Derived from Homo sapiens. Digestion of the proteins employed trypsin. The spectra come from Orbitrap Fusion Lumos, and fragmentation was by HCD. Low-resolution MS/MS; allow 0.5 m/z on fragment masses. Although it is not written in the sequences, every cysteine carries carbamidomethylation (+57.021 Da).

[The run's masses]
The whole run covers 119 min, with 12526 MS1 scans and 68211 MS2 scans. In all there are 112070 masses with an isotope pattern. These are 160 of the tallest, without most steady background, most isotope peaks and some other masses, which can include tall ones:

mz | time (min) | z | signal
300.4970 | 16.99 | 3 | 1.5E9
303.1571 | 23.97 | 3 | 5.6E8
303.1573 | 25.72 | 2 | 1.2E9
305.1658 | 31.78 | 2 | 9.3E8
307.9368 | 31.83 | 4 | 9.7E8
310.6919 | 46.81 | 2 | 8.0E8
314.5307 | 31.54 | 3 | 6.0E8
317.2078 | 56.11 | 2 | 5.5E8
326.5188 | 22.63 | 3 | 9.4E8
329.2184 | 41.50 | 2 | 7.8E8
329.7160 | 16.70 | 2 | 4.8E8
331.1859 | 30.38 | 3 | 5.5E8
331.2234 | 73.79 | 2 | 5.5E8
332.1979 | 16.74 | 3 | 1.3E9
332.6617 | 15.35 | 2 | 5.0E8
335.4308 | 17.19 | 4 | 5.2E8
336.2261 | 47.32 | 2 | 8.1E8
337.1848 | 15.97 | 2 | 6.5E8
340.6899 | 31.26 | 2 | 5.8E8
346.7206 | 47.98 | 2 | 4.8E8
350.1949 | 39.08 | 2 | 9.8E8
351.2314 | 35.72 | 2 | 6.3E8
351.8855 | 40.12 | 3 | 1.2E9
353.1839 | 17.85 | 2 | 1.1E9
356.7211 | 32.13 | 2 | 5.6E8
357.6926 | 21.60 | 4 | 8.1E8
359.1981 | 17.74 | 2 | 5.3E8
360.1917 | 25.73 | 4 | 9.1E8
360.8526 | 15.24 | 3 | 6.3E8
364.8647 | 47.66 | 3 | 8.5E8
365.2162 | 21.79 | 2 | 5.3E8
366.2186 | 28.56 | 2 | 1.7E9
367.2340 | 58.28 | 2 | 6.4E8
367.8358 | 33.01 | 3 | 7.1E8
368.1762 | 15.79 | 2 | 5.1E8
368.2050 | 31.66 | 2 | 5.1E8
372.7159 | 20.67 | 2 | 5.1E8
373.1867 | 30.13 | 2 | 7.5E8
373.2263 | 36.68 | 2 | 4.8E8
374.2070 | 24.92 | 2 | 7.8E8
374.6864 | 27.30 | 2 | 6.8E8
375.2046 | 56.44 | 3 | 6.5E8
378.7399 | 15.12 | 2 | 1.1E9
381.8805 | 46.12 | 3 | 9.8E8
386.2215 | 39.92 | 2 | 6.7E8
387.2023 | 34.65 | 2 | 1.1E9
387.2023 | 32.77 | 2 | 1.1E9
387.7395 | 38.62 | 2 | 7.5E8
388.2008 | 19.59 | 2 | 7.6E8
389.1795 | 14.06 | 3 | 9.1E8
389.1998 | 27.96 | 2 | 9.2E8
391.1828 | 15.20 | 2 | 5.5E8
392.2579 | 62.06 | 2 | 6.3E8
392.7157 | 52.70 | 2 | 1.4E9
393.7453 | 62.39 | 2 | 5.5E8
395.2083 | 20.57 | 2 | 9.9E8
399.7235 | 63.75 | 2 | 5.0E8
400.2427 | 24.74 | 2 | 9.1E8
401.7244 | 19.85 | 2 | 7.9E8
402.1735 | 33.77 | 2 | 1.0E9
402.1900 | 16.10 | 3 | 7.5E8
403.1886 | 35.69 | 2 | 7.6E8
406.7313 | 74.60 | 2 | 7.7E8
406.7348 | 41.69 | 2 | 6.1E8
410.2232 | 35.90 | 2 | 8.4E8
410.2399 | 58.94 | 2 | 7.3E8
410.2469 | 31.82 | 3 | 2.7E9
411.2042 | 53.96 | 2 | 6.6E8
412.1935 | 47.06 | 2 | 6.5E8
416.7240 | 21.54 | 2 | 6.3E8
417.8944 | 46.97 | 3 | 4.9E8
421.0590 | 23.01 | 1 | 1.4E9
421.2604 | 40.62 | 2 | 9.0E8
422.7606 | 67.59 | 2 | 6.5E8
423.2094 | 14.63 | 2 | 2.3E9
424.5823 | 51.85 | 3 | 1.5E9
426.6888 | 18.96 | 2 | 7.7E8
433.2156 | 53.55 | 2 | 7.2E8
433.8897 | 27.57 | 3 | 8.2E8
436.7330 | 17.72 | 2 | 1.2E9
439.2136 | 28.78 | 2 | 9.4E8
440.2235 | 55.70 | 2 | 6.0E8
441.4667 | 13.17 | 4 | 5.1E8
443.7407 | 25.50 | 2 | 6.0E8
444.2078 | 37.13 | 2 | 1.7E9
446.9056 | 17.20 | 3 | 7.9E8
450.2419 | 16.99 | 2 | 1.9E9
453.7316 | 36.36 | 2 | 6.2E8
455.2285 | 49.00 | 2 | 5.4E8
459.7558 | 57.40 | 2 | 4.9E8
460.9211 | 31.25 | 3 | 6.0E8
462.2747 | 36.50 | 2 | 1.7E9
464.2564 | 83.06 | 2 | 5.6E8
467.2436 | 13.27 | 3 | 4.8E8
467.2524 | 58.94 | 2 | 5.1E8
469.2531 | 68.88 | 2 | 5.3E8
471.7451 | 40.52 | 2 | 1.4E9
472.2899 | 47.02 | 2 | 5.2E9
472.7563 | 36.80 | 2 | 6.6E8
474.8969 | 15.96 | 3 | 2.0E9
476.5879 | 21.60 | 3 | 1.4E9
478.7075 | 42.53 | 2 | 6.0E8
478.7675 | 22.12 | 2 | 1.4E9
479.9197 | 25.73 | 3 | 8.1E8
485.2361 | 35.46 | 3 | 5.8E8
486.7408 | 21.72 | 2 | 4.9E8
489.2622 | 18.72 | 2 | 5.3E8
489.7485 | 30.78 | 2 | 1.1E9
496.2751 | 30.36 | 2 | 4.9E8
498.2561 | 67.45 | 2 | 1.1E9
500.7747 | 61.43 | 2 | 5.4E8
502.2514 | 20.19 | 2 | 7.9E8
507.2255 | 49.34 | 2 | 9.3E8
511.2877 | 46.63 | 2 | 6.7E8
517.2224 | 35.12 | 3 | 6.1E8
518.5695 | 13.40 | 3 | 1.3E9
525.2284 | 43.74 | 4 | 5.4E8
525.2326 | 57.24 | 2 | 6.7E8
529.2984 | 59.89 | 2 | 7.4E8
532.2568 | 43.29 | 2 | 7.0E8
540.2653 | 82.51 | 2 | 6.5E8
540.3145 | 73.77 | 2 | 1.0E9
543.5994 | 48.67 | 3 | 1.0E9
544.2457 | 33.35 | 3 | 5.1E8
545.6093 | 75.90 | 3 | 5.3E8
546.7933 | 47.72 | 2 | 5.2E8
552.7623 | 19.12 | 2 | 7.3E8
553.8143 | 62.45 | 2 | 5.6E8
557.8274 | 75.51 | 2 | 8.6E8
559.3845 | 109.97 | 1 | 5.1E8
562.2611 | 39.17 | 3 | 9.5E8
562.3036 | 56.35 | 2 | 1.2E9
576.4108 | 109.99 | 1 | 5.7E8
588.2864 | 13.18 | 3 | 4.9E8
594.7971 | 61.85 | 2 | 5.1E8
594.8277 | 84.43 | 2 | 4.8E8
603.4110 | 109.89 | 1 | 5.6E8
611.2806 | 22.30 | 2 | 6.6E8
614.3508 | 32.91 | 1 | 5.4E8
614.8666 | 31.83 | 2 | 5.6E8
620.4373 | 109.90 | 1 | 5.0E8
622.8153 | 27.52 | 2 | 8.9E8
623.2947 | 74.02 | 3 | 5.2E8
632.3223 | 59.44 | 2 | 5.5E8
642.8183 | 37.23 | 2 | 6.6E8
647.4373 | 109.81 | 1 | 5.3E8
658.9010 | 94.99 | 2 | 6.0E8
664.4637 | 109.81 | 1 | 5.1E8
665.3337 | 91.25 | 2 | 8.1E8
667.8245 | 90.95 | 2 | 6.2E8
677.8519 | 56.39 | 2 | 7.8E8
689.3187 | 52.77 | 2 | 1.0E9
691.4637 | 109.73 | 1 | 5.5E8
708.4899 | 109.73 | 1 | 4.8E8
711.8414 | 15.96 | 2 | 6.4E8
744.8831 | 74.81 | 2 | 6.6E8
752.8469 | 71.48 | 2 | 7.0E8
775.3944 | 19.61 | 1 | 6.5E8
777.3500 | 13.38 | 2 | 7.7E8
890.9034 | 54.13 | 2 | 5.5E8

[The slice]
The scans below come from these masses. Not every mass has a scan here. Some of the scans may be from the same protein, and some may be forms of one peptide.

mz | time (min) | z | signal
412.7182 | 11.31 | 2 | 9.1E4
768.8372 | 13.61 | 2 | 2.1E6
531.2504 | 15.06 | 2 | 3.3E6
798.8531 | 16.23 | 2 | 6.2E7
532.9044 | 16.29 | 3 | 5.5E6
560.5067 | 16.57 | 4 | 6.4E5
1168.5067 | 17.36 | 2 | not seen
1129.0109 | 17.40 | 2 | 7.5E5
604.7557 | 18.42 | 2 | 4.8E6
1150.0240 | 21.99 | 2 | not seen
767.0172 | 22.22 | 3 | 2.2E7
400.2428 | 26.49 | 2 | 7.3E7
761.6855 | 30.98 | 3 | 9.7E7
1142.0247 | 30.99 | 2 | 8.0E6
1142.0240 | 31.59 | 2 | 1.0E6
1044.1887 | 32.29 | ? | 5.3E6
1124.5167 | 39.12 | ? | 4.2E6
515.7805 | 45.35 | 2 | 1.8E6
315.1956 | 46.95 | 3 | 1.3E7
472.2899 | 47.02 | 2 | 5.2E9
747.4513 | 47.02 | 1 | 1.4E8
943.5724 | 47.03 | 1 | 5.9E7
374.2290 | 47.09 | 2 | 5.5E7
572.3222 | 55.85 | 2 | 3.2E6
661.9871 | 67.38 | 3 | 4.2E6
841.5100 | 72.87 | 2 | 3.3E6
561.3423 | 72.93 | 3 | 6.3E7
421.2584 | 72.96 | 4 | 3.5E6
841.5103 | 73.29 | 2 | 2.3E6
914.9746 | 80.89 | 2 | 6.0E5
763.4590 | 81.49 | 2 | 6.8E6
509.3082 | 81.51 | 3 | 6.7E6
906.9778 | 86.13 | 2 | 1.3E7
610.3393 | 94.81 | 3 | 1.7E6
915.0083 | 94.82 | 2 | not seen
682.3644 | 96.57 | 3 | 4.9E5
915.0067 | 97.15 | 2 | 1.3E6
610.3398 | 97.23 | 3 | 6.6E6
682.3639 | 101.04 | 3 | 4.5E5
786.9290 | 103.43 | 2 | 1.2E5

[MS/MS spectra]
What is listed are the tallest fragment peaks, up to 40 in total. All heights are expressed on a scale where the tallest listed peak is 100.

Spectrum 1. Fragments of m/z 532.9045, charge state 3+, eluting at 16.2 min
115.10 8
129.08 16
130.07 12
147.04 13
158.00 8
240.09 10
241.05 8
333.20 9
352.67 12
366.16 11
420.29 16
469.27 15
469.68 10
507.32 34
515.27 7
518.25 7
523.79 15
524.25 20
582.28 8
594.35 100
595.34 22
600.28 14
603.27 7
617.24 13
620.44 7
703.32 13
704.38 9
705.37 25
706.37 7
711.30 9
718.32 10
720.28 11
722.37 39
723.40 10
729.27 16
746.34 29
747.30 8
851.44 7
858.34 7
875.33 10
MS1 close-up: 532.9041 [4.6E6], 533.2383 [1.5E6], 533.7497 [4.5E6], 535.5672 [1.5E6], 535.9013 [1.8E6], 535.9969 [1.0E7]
Peak annotations:
  147.04 y1
  333.20 y3
  420.29 y4
  507.32 y5
  594.35 y6
  722.37 y7
  851.44 y8
  720.28 y13^2+
  158.00 b1
  617.24 b5
  746.34 b6
  875.33 b7
  129.08 y1-18
  705.37 y7-17
  352.67 y7-18^2+
  711.30 y13-18^2+
  600.28 b5-17
  729.27 b6-17
  858.34 b7-17
  718.32 a6
  595.34 y6 M+1
  706.37 y7-17 M+1
  723.40 y7 M+1
  747.30 b6 M+1
First choice: (+43.01)-NDKSEEEQSSSSVK
Assignment confidence: 80%
Competing matches: none

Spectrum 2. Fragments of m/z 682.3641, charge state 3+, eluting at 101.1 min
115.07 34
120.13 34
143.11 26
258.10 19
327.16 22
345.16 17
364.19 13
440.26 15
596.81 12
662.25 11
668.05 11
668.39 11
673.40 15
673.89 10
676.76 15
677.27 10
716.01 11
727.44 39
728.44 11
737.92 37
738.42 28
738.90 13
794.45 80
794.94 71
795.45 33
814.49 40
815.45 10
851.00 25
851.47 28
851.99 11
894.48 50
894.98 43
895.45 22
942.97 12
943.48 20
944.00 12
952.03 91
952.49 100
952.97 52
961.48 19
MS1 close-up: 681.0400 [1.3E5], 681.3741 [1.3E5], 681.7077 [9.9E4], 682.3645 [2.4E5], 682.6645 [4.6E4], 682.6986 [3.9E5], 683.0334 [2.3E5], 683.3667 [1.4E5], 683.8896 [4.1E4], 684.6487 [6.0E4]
Peak annotations:
  673.40 y11^2+
  737.92 y12^2+
  794.45 y13^2+
  851.47 y14^2+
  894.48 y15^2+
  596.81 y15^3+
  952.49 y16^2+
  143.11 b1
  258.10 b2
  345.16 b3
  814.49 b7
  327.16 b3-18
  440.26 b4-18
  115.07 a1
  676.76 precursor-18^3+
  815.45 b7 M+1
First choice: (+43.01)-VDSLLENLEKIEKEQSK
Assignment confidence: 40%
Competing matches: none

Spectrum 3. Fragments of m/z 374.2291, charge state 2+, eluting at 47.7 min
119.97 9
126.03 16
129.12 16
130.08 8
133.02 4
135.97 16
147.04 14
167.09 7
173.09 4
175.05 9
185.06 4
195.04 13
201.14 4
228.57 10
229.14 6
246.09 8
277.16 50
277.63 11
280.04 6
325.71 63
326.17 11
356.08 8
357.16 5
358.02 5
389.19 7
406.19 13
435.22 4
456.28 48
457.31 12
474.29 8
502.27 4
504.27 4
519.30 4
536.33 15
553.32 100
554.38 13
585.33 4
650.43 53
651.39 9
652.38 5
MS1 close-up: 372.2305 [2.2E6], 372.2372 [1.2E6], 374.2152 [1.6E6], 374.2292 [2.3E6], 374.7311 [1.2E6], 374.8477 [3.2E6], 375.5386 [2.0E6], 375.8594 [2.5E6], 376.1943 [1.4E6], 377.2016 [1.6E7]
Peak annotations:
  175.05 y1
  246.09 y2
  456.28 y4
  228.57 y4^2+
  553.32 y5
  277.16 y5^2+
  650.43 y6
  325.71 y6^2+
  195.04 b2
  389.19 b4
  502.27 b5
  229.14 y2-17
  536.33 y5-17
  167.09 a2
  474.29 a5
  457.31 y4 M+1
  554.38 y5 M+1
  651.39 y6 M+1
First choice: PPPPIAR
Assignment confidence: 99%
Competing matches: none

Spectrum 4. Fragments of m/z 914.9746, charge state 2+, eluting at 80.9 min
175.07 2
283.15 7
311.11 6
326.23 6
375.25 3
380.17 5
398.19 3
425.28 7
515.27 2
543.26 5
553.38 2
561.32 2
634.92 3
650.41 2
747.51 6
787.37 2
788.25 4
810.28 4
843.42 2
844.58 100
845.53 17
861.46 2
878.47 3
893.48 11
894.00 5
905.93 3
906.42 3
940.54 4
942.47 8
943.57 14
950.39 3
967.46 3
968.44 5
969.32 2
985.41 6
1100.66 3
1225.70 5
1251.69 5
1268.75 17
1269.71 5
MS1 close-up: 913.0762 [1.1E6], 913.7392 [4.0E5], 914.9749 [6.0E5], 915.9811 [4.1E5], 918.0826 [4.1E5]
Compared with scan 3, this peptide measures about 1081.49 Da heavier. Recurring here: scan 3's y1, y5 and y6.
Peak annotations:
  175.07 y1
  553.38 y5
  650.41 y6
  747.51 y7
  844.58 y8
  943.57 y9
  1100.66 y10
  1268.75 y12
  634.92 y12^2+
  311.11 b2
  398.19 b3
  561.32 b4
  985.41 b8
  1251.69 y12-17
  380.17 b3-18
  543.26 b4-18
  967.46 b8-18
  968.44 b8-17
  283.15 a2
  905.93 precursor-18^2+
  845.53 y8 M+1
  969.32 b8-17 M+1
  1269.71 y12 M+1
First choice: M(+15.99)YSYPAR(+0.98)VPPPPPIAR
Assignment confidence: 90%
Competing matches: none

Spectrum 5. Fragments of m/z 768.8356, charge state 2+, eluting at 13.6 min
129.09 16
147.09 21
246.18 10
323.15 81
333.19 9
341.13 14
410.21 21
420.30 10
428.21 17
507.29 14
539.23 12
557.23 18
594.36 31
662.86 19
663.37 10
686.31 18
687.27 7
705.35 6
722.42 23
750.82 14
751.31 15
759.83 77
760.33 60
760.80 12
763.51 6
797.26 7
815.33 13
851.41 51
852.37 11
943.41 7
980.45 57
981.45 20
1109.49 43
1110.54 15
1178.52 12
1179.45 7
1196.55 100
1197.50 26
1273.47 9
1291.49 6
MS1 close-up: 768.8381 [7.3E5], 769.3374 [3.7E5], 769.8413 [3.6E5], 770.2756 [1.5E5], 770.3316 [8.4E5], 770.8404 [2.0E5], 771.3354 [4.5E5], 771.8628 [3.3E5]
Peak annotations:
  147.09 y1
  246.18 y2
  333.19 y3
  420.30 y4
  507.29 y5
  594.36 y6
  722.42 y7
  851.41 y8
  980.45 y9
  1109.49 y10
  1196.55 y11
  662.86 y12^2+
  341.13 b3
  428.21 b4
  557.23 b5
  686.31 b6
  815.33 b7
  943.41 b8
  1291.49 b12
  129.09 y1-18
  705.35 y7-17
  1178.52 y11-18
  323.15 b3-18
  410.21 b4-18
  539.23 b5-18
  797.26 b7-18
  1273.47 b12-18
  759.83 precursor-18^2+
  687.27 b6 M+1
  852.37 y8 M+1
  981.45 y9 M+1
  1110.54 y10 M+1
  1197.50 y11 M+1
First choice: N(-17.03)DKSEEEQSSSSVK
Assignment confidence: 75%
Competing matches: none

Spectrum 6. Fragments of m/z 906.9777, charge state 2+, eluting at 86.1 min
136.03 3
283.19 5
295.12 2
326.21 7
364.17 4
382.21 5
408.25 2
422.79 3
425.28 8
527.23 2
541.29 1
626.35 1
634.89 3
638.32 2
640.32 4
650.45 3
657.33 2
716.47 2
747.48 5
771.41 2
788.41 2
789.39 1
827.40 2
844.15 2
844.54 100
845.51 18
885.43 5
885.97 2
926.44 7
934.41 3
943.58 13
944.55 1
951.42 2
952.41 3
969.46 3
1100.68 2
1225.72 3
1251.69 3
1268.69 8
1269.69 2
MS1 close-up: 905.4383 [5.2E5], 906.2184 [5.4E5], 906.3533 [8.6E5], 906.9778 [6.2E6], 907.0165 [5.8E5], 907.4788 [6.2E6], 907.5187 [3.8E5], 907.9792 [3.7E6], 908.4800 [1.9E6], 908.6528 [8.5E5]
Relative to scan 4, the neutral mass is about 15.99 Da lighter. Recurring here: that scan's y6, y7, y8, y9, y10, y12 and y12^2+. Shifted by that mass: that scan's b2 to 295.12, b3 to 382.21, b8 to 969.46.
Peak annotations:
  650.45 y6
  747.48 y7
  844.54 y8
  422.79 y8^2+
  943.58 y9
  1100.68 y10
  1268.69 y12
  634.89 y12^2+
  295.12 b2
  382.21 b3
  969.46 b8
  827.40 y8-17
  1251.69 y12-17
  364.17 b3-18
  527.23 b4-18
  951.42 b8-18
  952.41 b8-17
  136.03 immonium Y
  845.51 y8 M+1
  944.55 y9 M+1
  1269.69 y12 M+1
First choice: MYSYPAR(+0.98)VPPPPPIAR
Assignment confidence: 90%
Competing matches: none

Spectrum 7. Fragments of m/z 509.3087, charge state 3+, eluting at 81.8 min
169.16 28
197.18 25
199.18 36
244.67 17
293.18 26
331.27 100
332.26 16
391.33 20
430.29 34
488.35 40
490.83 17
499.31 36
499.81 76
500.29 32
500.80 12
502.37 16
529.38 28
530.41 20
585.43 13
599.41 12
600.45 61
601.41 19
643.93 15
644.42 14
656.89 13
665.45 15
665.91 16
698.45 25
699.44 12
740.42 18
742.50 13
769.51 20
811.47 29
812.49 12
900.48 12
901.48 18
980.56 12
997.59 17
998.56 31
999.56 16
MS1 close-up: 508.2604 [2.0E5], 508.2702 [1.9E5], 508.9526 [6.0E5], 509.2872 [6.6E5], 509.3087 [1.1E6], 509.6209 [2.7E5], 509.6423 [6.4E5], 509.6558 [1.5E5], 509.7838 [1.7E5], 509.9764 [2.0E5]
Peak annotations:
  331.27 y3
  430.29 y4
  529.38 y5
  600.45 y6
  665.45 y13^2+
  197.18 b2
  391.33 b4
  488.35 b5
  585.43 b6
  698.45 b7
  769.51 b8
  997.59 b10
  499.31 b10^2+
  811.47 y8-17
  980.56 b10-17
  169.16 a2
  601.41 y6 M+1
  699.44 b7 M+1
  812.49 y8-17 M+1
First choice: VPPPPPIAR(+0.98)AVVPSK
Assignment confidence: 90%
Competing matches: none

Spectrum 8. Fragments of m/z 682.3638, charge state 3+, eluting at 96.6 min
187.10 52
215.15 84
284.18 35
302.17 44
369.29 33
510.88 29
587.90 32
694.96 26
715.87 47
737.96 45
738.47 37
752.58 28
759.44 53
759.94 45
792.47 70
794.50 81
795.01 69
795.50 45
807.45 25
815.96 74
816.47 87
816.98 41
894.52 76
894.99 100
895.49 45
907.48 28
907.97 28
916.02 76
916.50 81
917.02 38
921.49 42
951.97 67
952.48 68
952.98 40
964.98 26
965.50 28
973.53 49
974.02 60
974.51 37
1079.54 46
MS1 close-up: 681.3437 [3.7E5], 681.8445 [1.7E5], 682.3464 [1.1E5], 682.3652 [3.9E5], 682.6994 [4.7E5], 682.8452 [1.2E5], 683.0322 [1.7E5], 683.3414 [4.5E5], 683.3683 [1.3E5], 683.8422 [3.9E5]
Peak annotations:
  694.96 y11^2+
  759.44 y12^2+
  815.96 y13^2+
  916.02 y15^2+
  973.53 y16^2+
  215.15 b2
  302.17 b3
  187.10 a2
  907.48 y15-17^2+ or y15-18^2+
  964.98 y16-17^2+ or y16-18^2+
First choice: VDSLLENLEK(+43.01)IEKEQSK
Assignment confidence: 35%
Competing matches: none

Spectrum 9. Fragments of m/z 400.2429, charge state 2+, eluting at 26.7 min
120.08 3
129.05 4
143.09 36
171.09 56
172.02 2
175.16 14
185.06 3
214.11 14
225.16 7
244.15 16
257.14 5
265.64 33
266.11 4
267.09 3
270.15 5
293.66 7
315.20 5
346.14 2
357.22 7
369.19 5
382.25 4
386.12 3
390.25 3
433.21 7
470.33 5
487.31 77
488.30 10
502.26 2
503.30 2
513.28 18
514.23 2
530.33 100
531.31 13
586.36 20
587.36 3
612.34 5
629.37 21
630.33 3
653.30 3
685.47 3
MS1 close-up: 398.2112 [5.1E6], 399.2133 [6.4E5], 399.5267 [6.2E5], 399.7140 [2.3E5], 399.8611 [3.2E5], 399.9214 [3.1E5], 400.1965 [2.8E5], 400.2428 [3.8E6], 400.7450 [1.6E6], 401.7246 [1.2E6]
Peak annotations:
  175.16 y1
  346.14 y2
  433.21 y3
  530.33 y4
  265.64 y4^2+
  629.37 y5
  315.20 y5^2+
  171.09 b2
  270.15 b3
  513.28 y4-17
  612.34 y5-17
  143.09 a2
  514.23 y4-17 M+1
  531.31 y4 M+1
  630.33 y5 M+1
First choice: AVVPSK(+43.01)R
Assignment confidence: 80%
Competing matches: (+43.01)-AVVPSKR 10%
The site of the modification is ambiguous.

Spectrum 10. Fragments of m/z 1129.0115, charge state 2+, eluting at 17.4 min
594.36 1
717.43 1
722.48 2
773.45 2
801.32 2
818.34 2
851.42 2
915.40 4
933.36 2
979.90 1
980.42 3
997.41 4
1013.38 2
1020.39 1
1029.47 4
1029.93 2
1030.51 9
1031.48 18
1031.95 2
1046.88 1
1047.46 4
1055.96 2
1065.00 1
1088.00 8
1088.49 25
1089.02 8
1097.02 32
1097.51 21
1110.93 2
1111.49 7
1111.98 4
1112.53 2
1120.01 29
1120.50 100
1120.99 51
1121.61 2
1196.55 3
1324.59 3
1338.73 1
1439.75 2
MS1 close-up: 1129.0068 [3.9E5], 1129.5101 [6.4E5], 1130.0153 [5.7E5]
Peak annotations:
  722.48 y7
  851.42 y8
  980.42 y9
  1196.55 y11
  1324.59 y12
  1029.47 y18^2+
  933.36 b8
  801.32 b7-17
  1120.01 precursor-18^2+
  1120.99 precursor-17^2+
First choice: QAVEM(+15.99)KN(+0.98)DKSEEEQSSSSVK
Assignment confidence: 98%
Competing matches: none

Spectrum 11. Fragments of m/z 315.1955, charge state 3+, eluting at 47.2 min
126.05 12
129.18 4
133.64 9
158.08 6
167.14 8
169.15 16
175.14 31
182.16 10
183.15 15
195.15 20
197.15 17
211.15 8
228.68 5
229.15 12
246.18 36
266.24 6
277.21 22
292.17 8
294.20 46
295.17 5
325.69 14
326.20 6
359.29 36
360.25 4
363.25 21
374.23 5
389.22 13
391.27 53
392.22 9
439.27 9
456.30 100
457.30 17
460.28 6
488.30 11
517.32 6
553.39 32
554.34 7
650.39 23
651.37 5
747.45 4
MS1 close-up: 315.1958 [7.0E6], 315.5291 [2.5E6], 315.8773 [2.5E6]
Against scan 3, this peptide measures about 196.12 Da heavier. Shared peaks include scan 3's y1, y2, y4, y4^2+, y5, y5^2+, y6 and y6^2+. Moved by the same mass: scan 3's b2 to 391.27 (b4 here).
Peak annotations:
  175.14 y1
  246.18 y2
  359.29 y3
  456.30 y4
  228.68 y4^2+
  553.39 y5
  277.21 y5^2+
  650.39 y6
  325.69 y6^2+
  747.45 y7
  374.23 y7^2+
  197.15 b2
  294.20 b3
  391.27 b4
  488.30 b5
  158.08 y1-17
  439.27 y4-17
  169.15 a2
  266.24 a3
  360.25 y3 M+1
  392.22 b4 M+1
  457.30 y4 M+1
  554.34 y5 M+1
  651.37 y6 M+1
First choice: VPPPPPIAR
Assignment confidence: 99%
Competing matches: none

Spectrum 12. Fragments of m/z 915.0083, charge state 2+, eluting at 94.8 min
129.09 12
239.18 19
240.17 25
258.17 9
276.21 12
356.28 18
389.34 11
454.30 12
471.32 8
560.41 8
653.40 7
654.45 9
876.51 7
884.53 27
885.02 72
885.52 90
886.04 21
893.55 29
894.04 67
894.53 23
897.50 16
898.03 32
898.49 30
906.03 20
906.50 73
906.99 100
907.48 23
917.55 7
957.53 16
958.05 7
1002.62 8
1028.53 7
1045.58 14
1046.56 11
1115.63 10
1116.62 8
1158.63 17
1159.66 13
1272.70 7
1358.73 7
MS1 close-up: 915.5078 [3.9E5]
Peak annotations:
  276.21 y2
  389.34 y3
  560.41 y4
  1045.58 y8
  1158.63 y9
  1358.73 y11
  356.28 b3
  471.32 b4
  129.09 y1-18
  258.17 y2-18
  898.49 y7-18
  1028.53 y8-17
  239.18 b2-18
  240.17 b2-17
  454.30 b4-17
  653.40 b6-18
  654.45 b6-17
  885.52 a8
  906.03 precursor-18^2+
  906.99 precursor-17^2+
  1046.56 y8 M+1
  1159.66 y9 M+1
First choice: QKVDSLLENLEK(+43.01)IEK
Assignment confidence: 90%
Competing matches: none

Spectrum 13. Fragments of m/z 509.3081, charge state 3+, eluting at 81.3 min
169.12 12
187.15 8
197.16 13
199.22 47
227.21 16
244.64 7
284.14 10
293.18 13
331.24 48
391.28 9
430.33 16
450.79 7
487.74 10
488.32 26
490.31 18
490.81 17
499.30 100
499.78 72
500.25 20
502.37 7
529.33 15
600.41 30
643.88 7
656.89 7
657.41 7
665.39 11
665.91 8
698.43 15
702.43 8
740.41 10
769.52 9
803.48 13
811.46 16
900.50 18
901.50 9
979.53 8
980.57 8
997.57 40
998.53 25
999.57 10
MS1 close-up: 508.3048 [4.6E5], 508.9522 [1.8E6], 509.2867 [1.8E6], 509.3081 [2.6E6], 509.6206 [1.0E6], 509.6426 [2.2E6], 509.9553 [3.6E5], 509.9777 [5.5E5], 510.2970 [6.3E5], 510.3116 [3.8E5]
Same precursor as scan 7. Recurring here: that scan's b8, b10, b10^2+, y3, y4, y5, y6 and y13^2+.
Peak annotations:
  331.24 y3
  430.33 y4
  529.33 y5
  600.41 y6
  665.39 y13^2+
  197.16 b2
  391.28 b4
  488.32 b5
  244.64 b5^2+
  293.18 b6^2+
  698.43 b7
  769.52 b8
  997.57 b10
  499.30 b10^2+
  740.41 y7-17
  811.46 y8-17
  490.31 b10-18^2+
  169.12 a2
  998.53 b10 M+1
First choice: VPPPPPIAR(+0.98)AVVPSK
Assignment confidence: 90%
Competing matches: none

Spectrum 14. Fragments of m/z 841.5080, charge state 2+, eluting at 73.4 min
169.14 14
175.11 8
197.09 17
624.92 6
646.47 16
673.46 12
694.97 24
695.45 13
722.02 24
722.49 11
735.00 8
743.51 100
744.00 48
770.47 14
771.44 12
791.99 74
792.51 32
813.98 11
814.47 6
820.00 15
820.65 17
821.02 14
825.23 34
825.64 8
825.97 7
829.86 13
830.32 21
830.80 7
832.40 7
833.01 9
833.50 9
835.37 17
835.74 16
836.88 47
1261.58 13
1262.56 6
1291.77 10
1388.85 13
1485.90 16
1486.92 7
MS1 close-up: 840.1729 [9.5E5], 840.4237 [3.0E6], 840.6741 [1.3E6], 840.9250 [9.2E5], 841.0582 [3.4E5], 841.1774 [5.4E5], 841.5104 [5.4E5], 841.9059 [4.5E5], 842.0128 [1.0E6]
Peak annotations:
  175.11 y1
  1291.77 y12
  646.47 y12^2+
  1388.85 y13
  694.97 y13^2+
  1485.90 y14
  743.51 y14^2+
  791.99 y15^2+
  197.09 b2
  169.14 a2
  832.40 precursor-18^2+
  833.50 precursor-17^2+
  1486.92 y14 M+1
First choice: VPPPPPIAR(+0.98)AVVPSKR
Assignment confidence: 40%
Competing matches: none

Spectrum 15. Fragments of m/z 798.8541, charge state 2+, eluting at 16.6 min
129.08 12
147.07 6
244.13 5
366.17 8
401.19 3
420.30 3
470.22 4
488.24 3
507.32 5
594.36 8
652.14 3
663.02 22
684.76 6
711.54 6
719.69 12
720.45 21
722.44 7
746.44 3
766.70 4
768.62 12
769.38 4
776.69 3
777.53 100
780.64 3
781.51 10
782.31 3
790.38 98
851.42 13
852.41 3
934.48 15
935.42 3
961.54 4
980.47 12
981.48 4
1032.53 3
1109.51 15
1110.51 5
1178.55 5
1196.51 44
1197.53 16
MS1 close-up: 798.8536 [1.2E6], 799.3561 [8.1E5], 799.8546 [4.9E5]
Against scan 10, the neutral mass is about 660.31 Da lighter. Shared peaks include that scan's y7, y8, y9 and y11.
Peak annotations:
  147.07 y1
  420.30 y4
  507.32 y5
  594.36 y6
  722.44 y7
  851.42 y8
  980.47 y9
  1109.51 y10
  1196.51 y11
  663.02 y12^2+
  720.45 y13^2+
  401.19 b3
  488.24 b4
  746.44 b6
  129.08 y1-18
  1178.55 y11-18
  470.22 b4-18
  852.41 y8 M+1
  981.48 y9 M+1
  1110.51 y10 M+1
  1197.53 y11 M+1
First choice: (+43.01)-NDKSEEEQSSSSVK
Assignment confidence: 85%
Competing matches: none

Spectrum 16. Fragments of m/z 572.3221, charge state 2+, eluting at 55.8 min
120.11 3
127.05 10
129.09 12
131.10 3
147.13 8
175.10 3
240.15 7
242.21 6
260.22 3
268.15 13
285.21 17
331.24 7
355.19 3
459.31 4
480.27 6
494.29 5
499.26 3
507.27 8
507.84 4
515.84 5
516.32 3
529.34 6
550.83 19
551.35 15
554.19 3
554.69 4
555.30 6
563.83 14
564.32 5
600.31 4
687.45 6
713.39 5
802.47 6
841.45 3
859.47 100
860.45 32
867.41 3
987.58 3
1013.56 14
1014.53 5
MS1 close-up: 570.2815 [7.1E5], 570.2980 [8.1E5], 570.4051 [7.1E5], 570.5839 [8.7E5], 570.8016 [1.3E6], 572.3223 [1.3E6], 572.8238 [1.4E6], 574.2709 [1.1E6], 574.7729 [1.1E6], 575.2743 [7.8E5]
Peak annotations:
  147.13 y1
  260.22 y2
  331.24 y3
  459.31 y4
  687.45 y6
  802.47 y7
  859.47 y8
  987.58 y9
  494.29 y9^2+
  285.21 b2
  242.21 y2-18
  841.45 y8-18
  268.15 b2-17
  554.19 b5-18
  867.41 b8-17
  129.09 a1 or y1-18
  860.45 y8 M+1
First choice: (+43.01)-LKGDDLQAIK
Assignment confidence: 55%
Competing matches: LK(+43.01)GDDLQAIK 30%
The site of the modification is ambiguous.

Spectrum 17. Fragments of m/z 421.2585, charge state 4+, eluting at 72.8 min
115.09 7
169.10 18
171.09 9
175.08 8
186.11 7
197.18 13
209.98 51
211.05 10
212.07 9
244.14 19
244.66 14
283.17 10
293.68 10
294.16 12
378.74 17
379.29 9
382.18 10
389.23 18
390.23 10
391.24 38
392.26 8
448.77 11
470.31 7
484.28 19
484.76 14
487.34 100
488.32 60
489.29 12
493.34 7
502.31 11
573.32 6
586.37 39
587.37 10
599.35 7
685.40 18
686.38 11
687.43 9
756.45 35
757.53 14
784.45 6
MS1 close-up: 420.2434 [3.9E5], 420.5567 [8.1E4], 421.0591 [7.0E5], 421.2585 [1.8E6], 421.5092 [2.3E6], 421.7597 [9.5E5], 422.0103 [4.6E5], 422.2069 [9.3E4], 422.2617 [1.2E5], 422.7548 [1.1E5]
Peak annotations:
  175.08 y1
  390.23 y3
  487.34 y4
  244.14 y4^2+
  586.37 y5
  685.40 y6
  756.45 y7
  378.74 y7^2+
  197.18 b2
  294.16 b3
  391.24 b4
  169.10 a2
  392.26 b4 M+1
  587.37 y5 M+1
  757.53 y7 M+1
First choice: VPPPPPIARAVVPSKR as its M+1 isotope
Assignment confidence: 90%
Competing matches: none

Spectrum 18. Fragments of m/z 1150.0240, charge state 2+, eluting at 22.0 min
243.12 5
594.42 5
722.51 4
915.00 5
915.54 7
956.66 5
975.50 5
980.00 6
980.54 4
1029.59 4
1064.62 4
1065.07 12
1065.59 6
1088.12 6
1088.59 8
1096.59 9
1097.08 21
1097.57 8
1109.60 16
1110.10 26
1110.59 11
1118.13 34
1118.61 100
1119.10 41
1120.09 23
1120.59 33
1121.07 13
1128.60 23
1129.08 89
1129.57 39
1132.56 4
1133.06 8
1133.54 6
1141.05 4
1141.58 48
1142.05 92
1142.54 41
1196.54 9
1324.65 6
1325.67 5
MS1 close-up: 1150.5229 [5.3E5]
Peak annotations:
  594.42 y6
  722.51 y7
  980.54 y9
  1109.60 y10
  1196.54 y11
  1324.65 y12
  915.00 y16^2+
  1064.62 y19^2+
  243.12 b2
  975.50 b8
  1141.05 precursor-18^2+
  1325.67 y12 M+1
First choice: (+43.01)-QAVEM(+15.99)KNDKSEEEQSSSSVK
Assignment confidence: 35%
Competing matches: none

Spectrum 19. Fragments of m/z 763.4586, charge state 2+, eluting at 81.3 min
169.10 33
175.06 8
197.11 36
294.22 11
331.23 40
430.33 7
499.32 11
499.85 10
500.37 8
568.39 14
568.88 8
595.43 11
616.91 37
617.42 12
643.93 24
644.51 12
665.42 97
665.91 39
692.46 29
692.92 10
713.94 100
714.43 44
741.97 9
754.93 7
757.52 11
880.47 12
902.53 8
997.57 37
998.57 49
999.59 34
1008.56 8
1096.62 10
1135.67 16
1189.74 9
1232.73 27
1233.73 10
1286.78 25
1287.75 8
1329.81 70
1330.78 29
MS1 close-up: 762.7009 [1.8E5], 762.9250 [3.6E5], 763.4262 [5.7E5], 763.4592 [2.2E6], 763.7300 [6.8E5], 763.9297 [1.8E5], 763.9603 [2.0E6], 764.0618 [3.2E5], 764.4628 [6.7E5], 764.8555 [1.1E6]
The same neutral mass as scan 13, at another charge and at about the same time. Shared peaks include scan 13's b2, b10, b10^2+, y3, y4 and y13^2+.
Peak annotations:
  331.23 y3
  430.33 y4
  757.52 y7
  1135.67 y11
  568.39 y11^2+
  1232.73 y12
  616.91 y12^2+
  1329.81 y13
  665.42 y13^2+
  713.94 y14^2+
  197.11 b2
  294.22 b3
  997.57 b10
  499.32 b10^2+
  1096.62 b11
  169.10 a2
  1233.73 y12 M+1
  1330.78 y13 M+1
First choice: VPPPPPIAR(+0.98)AVVPSK
Assignment confidence: 70%
Competing matches: none

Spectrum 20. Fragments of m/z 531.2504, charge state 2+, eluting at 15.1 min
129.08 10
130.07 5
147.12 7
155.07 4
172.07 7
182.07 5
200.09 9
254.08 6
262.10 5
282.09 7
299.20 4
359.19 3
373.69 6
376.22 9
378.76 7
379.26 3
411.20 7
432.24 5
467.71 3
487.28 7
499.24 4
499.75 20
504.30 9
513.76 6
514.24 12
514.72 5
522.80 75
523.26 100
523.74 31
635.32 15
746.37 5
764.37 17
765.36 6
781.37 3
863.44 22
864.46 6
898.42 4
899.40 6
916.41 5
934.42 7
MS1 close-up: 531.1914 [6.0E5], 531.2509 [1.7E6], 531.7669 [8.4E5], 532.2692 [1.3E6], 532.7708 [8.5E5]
Peak annotations:
  147.12 y1
  262.10 y2
  376.22 y3
  504.30 y4
  282.09 b3
  411.20 b4
  129.08 y1-18
  359.19 y3-17
  487.28 y4-17
  898.42 b8-17
  155.07 a2
  254.08 a3
First choice: (-17.03)-QAVEM(+15.99)KNDK
Assignment confidence: 99%
Competing matches: none

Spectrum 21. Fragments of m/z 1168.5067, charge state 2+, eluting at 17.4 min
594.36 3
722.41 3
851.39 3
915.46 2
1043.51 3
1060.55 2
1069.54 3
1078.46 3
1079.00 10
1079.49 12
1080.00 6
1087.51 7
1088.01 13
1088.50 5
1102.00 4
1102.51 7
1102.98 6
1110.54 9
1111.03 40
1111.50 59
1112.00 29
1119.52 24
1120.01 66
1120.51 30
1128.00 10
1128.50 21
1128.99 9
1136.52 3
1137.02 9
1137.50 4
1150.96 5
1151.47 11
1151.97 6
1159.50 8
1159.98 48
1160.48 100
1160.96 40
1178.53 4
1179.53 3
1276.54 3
Relative to scan 15, the neutral mass is about 739.31 Da heavier. The peaks in common include scan 15's y6, y7 and y8.
Peak annotations:
  594.36 y6
  722.41 y7
  851.39 y8
  1276.54 y11
  1060.55 b9
  1178.53 y11-98
  915.46 b8-17
  1043.51 b9-17
  1120.01 precursor-98^2+
  1159.98 precursor-18^2+
  1160.48 precursor-17^2+
  1179.53 y11-98 M+1
First choice: QAVEM(+15.99)KNDKS(+79.97)EEEQSSSSVK
Assignment confidence: 80%
Competing matches: none

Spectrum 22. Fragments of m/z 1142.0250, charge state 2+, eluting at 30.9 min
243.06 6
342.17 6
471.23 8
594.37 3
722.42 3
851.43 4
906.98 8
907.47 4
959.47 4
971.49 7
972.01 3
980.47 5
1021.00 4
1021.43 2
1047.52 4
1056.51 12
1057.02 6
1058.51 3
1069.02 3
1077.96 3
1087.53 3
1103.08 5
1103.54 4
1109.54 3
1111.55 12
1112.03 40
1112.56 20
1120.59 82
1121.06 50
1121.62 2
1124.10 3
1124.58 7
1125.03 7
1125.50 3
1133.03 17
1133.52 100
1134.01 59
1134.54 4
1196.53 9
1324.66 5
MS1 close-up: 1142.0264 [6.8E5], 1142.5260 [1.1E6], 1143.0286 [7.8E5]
Relative to scan 15, the neutral mass is about 686.34 Da heavier. Shared peaks include that scan's y6, y7, y8, y9, y10 and y11. Shifted by that mass: that scan's b3 to 1087.53 (b9 here).
Peak annotations:
  594.37 y6
  722.42 y7
  851.43 y8
  980.47 y9
  1109.54 y10
  1196.53 y11
  1324.66 y12
  906.98 y16^2+
  971.49 y17^2+
  1021.00 y18^2+
  1056.51 y19^2+
  243.06 b2
  342.17 b3
  471.23 b4
  959.47 b8
  1087.53 b9
  1069.02 b19^2+
  1047.52 y19-18^2+
  1133.52 precursor-18^2+
  1134.01 precursor-17^2+
First choice: (+43.01)-QAVEMKNDKSEEEQSSSSVK
Assignment confidence: 85%
Competing matches: none

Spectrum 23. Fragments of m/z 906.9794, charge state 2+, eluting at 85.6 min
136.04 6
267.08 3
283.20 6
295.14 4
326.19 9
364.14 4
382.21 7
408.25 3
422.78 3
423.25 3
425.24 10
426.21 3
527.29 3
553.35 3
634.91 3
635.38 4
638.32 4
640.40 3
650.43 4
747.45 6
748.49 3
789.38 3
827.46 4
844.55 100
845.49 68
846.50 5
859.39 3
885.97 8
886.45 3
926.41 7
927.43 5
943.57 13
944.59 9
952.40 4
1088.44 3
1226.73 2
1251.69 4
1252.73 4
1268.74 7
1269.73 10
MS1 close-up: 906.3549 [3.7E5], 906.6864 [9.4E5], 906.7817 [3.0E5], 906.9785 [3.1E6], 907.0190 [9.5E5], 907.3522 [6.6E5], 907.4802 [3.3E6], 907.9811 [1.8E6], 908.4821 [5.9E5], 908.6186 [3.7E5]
Same precursor as scan 6. Recurring here: that scan's b3, y6, y7, y8, y8^2+, y9, y12 and y12^2+.
Peak annotations:
  553.35 y5
  650.43 y6
  747.45 y7
  844.55 y8
  422.78 y8^2+
  943.57 y9
  1268.74 y12
  634.91 y12^2+
  295.14 b2
  382.21 b3
  827.46 y8-17
  1251.69 y12-17
  364.14 b3-18
  527.29 b4-18
  952.40 b8-17
  267.08 a2
  136.04 immonium Y
  748.49 y7 M+1
  845.49 y8 M+1
  944.59 y9 M+1
First choice: MYSYPAR(+0.98)VPPPPPIAR
Assignment confidence: 90%
Competing matches: none

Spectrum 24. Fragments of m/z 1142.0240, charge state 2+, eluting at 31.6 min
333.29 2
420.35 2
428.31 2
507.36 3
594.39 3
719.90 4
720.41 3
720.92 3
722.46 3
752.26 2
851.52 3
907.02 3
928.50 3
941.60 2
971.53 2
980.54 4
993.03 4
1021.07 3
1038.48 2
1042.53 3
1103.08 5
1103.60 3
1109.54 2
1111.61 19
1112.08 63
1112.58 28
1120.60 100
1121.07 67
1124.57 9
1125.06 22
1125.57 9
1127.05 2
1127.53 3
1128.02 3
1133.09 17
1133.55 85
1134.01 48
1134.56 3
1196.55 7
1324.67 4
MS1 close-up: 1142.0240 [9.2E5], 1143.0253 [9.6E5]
The same precursor as scan 22. The peaks in common include that scan's y8, y9, y10, y11, y12, y16^2+, y17^2+ and y18^2+.
Peak annotations:
  333.29 y3
  420.35 y4
  507.36 y5
  594.39 y6
  722.46 y7
  851.52 y8
  980.54 y9
  1109.54 y10
  1196.55 y11
  1324.67 y12
  720.41 y13^2+
  907.02 y16^2+
  971.53 y17^2+
  1021.07 y18^2+
  941.60 b8-18
  1133.09 precursor-18^2+
  1134.01 precursor-17^2+
First choice: (+43.01)-QAVEMKNDKSEEEQSSSSVK
Assignment confidence: 55%
Competing matches: QAVEMK(+43.01)NDKSEEEQSSSSVK 5%
The site of the modification is ambiguous.

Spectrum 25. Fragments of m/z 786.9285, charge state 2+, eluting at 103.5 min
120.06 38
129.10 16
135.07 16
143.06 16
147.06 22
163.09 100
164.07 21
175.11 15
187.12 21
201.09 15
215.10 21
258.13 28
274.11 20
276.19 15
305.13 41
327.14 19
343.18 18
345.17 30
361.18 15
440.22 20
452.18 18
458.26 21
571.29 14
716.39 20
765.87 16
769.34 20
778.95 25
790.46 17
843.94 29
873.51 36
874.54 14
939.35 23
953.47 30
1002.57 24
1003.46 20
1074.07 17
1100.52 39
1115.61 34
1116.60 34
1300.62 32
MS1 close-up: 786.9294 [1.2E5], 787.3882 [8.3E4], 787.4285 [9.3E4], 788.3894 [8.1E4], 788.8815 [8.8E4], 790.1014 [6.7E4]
Peak annotations:
  147.06 y1
  276.19 y2
  873.51 y7
  1002.57 y8
  1115.61 y9
  716.39 y12^2+
  143.06 b1
  258.13 b2
  345.17 b3
  458.26 b4
  571.29 b5
  129.10 y1-18
  327.14 b3-18
  440.22 b4-18
  874.54 y7 M+1
First choice: (+43.01)-VDSLLENLEKIEK
Assignment confidence: 45%
Competing matches: none

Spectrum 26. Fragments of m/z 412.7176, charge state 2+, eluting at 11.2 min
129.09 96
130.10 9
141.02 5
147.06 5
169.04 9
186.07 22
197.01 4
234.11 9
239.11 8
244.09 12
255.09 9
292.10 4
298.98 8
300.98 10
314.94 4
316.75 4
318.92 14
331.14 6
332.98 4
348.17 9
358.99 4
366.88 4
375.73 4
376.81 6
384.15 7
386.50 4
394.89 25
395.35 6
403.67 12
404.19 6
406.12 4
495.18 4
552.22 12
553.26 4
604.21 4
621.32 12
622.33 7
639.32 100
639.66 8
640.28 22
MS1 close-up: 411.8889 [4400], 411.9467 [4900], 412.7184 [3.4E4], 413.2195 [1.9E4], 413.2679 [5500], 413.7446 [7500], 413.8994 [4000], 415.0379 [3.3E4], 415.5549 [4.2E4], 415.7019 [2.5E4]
Peak annotations:
  147.06 y1
  234.11 y2
  348.17 y3
  495.18 y4
  552.22 y5
  639.32 y6
  384.15 y7^2+
  186.07 b2
  129.09 y1-18
  331.14 y3-17
  621.32 y6-18
  169.04 b2-17
  255.09 b3-18
  403.67 precursor-18^2+
  553.26 y5 M+1
First choice: GKSGFNSK
Assignment confidence: 99%
Competing matches: none

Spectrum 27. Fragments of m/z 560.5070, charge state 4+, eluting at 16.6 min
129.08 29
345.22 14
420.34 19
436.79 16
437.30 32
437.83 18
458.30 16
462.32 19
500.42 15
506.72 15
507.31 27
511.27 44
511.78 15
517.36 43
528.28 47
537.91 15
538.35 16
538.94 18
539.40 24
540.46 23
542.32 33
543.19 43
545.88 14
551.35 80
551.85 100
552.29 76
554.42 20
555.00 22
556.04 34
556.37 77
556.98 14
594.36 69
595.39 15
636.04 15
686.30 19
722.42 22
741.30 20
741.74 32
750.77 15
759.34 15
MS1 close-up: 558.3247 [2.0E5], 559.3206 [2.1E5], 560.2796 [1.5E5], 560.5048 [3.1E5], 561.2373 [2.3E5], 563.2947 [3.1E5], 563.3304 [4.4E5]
Against scan 15, this peptide measures about 642.31 Da heavier. Recurring here: that scan's y4, y5, y6 and y7.
Peak annotations:
  420.34 y4
  507.31 y5
  594.36 y6
  722.42 y7
  458.30 b8^2+
  759.34 b13^2+
  556.37 precursor-18^4+
  595.39 y6 M+1
First choice: (-17.03)-QAVEM(+15.99)KNDKSEEEQSSSSVK
Assignment confidence: 90%
Competing matches: none

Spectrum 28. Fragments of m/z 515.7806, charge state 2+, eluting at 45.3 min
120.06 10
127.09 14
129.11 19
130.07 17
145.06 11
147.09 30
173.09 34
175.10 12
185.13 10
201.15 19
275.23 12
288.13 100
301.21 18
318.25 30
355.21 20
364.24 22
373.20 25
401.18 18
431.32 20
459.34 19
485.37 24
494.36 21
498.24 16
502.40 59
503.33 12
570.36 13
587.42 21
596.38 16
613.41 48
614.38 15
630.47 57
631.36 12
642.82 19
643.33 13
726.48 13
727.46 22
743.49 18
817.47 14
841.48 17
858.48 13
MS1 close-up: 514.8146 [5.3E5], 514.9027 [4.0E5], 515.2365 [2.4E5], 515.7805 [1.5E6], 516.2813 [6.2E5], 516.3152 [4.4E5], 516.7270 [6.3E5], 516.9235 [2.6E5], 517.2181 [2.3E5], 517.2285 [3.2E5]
Peak annotations:
  147.09 y1
  318.25 y2
  431.32 y3
  502.40 y4
  630.47 y5
  743.49 y6
  858.48 y7
  173.09 b2
  288.13 b3
  401.18 b4
  129.11 y1-18
  301.21 y2-17
  485.37 y4-17
  613.41 y5-17
  726.48 y6-17
  841.48 y7-17
  145.06 a2
  373.20 a4
  503.33 y4 M+1
  614.38 y5-17 M+1
  631.36 y5 M+1
First choice: GDDLQAIK(+43.01)K
Assignment confidence: 90%
Competing matches: none

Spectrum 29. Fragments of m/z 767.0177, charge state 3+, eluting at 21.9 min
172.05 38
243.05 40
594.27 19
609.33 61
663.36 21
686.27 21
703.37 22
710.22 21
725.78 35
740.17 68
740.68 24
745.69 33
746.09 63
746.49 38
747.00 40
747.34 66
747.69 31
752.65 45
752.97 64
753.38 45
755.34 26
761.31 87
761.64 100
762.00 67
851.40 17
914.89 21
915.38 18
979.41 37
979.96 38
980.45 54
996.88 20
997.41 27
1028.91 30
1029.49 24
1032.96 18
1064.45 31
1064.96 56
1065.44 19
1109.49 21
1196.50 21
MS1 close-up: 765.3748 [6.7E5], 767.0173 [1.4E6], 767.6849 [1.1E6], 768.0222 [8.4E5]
Relative to scan 22, this peptide measures about 16.00 Da heavier. The peaks in common include that scan's b2, y6, y8, y9, y10 and y11. Moved by the same mass, divided by the ion's charge: scan 22's y16^2+ to 914.89, y17^2+ to 979.41, y18^2+ to 1028.91, y19^2+ to 1064.96.
Peak annotations:
  594.27 y6
  851.40 y8
  980.45 y9
  1109.49 y10
  1196.50 y11
  914.89 y16^2+
  979.41 y17^2+
  1028.91 y18^2+
  686.27 y18^3+
  1064.96 y19^2+
  710.22 y19^3+
  172.05 b1
  243.05 b2
  746.49 b6
  761.31 precursor-18^3+
First choice: (+43.01)-QAVEM(+15.99)KNDKSEEEQSSSSVK
Assignment confidence: 90%
Competing matches: none

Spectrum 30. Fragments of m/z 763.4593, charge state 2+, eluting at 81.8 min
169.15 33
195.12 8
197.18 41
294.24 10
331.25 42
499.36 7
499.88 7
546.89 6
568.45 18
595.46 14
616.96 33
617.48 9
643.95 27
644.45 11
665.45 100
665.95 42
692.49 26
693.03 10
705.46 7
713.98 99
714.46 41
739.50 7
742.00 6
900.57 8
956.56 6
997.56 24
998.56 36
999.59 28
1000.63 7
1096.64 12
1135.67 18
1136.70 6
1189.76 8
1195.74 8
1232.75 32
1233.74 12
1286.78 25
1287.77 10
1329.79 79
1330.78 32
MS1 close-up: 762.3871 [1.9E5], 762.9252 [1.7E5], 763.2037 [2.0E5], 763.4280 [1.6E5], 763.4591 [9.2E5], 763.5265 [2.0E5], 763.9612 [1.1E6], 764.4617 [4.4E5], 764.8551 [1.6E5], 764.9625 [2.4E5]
Peak annotations: nothing assigned
First choice: unidentified

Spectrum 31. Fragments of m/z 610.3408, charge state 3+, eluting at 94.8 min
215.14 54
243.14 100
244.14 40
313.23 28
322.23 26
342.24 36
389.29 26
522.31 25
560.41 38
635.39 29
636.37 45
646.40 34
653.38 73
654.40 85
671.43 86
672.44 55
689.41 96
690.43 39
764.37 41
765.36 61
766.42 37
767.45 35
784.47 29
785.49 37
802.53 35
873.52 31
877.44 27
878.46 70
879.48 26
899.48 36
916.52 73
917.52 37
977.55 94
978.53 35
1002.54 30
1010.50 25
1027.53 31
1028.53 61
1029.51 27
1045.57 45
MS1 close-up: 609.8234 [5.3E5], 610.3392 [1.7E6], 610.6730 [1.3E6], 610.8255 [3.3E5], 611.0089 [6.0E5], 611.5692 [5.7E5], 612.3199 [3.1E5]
Same neutral mass as scan 12, at another charge and at about the same time. Recurring here: that scan's y3, y4 and y8.
Peak annotations:
  389.29 y3
  560.41 y4
  689.41 y5
  802.53 y6
  916.52 y7
  1045.57 y8
  636.37 y10^2+
  671.43 b6
  784.47 b7
  1027.53 b9
  635.39 b11^2+
  653.38 b6-18
  654.40 b6-17
  1010.50 b9-17
  690.43 y5 M+1
  917.52 y7 M+1
First choice: QKVDSLLENLEK(+43.01)IEK
Assignment confidence: 90%
Competing matches: none

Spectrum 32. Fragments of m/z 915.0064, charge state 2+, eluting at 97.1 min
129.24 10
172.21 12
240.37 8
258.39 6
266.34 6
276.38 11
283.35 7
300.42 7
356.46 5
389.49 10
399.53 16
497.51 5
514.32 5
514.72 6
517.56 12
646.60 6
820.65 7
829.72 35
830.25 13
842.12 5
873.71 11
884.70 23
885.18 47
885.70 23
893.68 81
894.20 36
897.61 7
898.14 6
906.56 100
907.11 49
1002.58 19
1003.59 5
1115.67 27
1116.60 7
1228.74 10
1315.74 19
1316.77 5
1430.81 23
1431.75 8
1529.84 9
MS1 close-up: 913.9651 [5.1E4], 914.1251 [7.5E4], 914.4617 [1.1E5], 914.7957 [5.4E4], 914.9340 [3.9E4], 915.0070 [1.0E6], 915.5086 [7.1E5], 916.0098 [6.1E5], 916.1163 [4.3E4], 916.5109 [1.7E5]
Peak annotations:
  276.38 y2
  389.49 y3
  517.56 y4
  646.60 y5
  873.71 y7
  1002.58 y8
  1115.67 y9
  1228.74 y10
  1315.74 y11
  1430.81 y12
  1529.84 y13
  829.72 y14^2+
  172.21 b1
  300.42 b2
  399.53 b3
  514.32 b4
  842.12 b14^2+
  129.24 y1-18
  258.39 y2-18
  820.65 y14-18^2+
  283.35 b2-17
  497.51 b4-17
  1003.59 y8 M+1
  1116.60 y9 M+1
  1316.77 y11 M+1
  1431.75 y12 M+1
First choice: (+43.01)-QKVDSLLENLEKIEK
Assignment confidence: 90%
Competing matches: none

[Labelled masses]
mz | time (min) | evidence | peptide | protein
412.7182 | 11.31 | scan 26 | GKSGFNSK | HNRNPC (or a close relative)
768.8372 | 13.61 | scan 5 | N(-17.03)DKSEEEQSSSSVK (uncertain) | HNRNPC, if the peptide is right
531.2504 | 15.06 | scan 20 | (-17.03)-QAVEM(+15.99)KNDK | HNRNPC
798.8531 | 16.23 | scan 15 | (+43.01)-NDKSEEEQSSSSVK | HNRNPC
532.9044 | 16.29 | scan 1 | (+43.01)-NDKSEEEQSSSSVK (uncertain) | HNRNPC, if the peptide is right
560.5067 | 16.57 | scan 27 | (-17.03)-QAVEM(+15.99)KNDKSEEEQSSSSVK | HNRNPC
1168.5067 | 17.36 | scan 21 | QAVEM(+15.99)KNDKS(+79.97)EEEQSSSSVK (uncertain) | HNRNPC, if the peptide is right
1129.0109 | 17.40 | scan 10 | QAVEM(+15.99)KN(+0.98)DKSEEEQSSSSVK | HNRNPC
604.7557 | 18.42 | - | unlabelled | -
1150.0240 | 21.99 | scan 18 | (+43.01)-QAVEM(+15.99)KNDKSEEEQSSSSVK (only a guess) | HNRNPC, if the peptide is right
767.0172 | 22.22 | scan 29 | (+43.01)-QAVEM(+15.99)KNDKSEEEQSSSSVK | HNRNPC
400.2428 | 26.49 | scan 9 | AVVPSK(+43.01)R (site uncertain) | HNRNPC (or a close relative)
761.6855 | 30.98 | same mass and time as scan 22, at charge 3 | (+43.01)-QAVEMKNDKSEEEQSSSSVK | HNRNPC
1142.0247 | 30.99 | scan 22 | (+43.01)-QAVEMKNDKSEEEQSSSSVK | HNRNPC
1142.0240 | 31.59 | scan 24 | (+43.01)-QAVEMKNDKSEEEQSSSSVK (uncertain) | HNRNPC, if the peptide is right
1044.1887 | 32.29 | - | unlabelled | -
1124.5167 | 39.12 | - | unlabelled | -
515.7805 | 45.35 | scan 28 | GDDLQAIK(+43.01)K | HNRNPC
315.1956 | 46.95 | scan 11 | VPPPPPIAR | HNRNPC
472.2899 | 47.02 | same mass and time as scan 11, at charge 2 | VPPPPPIAR | HNRNPC
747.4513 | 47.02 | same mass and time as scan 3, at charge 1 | PPPPIAR | HNRNPC
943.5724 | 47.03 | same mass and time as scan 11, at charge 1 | VPPPPPIAR | HNRNPC
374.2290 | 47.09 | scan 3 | PPPPIAR | HNRNPC
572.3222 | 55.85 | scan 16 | (+43.01)-LKGDDLQAIK (site uncertain) | HNRNPC (or a close relative)
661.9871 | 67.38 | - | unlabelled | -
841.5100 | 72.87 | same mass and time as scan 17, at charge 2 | VPPPPPIARAVVPSKR as its M+1 isotope | HNRNPC
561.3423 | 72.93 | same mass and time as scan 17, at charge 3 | VPPPPPIARAVVPSKR as its M+1 isotope | HNRNPC
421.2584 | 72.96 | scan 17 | VPPPPPIARAVVPSKR as its M+1 isotope | HNRNPC
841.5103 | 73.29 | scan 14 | VPPPPPIAR(+0.98)AVVPSKR (only a guess) | HNRNPC, if the peptide is right
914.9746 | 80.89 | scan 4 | M(+15.99)YSYPAR(+0.98)VPPPPPIAR | HNRNPC
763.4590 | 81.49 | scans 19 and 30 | VPPPPPIAR(+0.98)AVVPSK (uncertain) | HNRNPC, if the peptide is right
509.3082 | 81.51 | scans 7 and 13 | VPPPPPIAR(+0.98)AVVPSK | HNRNPC
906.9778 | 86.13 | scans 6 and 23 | MYSYPAR(+0.98)VPPPPPIAR | HNRNPC
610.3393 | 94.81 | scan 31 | QKVDSLLENLEK(+43.01)IEK | HNRNPC (or a close relative)
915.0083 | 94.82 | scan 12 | QKVDSLLENLEK(+43.01)IEK | HNRNPC (or a close relative)
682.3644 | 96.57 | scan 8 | VDSLLENLEK(+43.01)IEKEQSK (only a guess) | HNRNPC (or a close relative), if the peptide is right
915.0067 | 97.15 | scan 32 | (+43.01)-QKVDSLLENLEKIEK | HNRNPC (or a close relative)
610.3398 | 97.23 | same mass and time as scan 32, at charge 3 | (+43.01)-QKVDSLLENLEKIEK | HNRNPC (or a close relative)
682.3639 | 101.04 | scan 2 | (+43.01)-VDSLLENLEKIEKEQSK (only a guess) | HNRNPC (or a close relative), if the peptide is right
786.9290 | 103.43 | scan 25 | (+43.01)-VDSLLENLEKIEK (only a guess) | HNRNPC (or a close relative), if the peptide is right

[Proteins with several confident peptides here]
- Scans 3, 4, 6, 7, 9, 10, 11, 12, 13, 15, 16, 17, 20, 22, 23, 26, 27, 28, 29, 31 and 32: 13 peptides of Heterogeneous nuclear ribonucleoproteins C1/C2 (HNRNPC, P07910). These scans cover residues 136-158, 169-176, 188-198, 205-219 and 224-243 of its 306 residues. 4 of the peptides could also come from a close relative. Scans 1, 2, 5, 8, 14, 18, 19, 21, 24 and 25 may belong here too.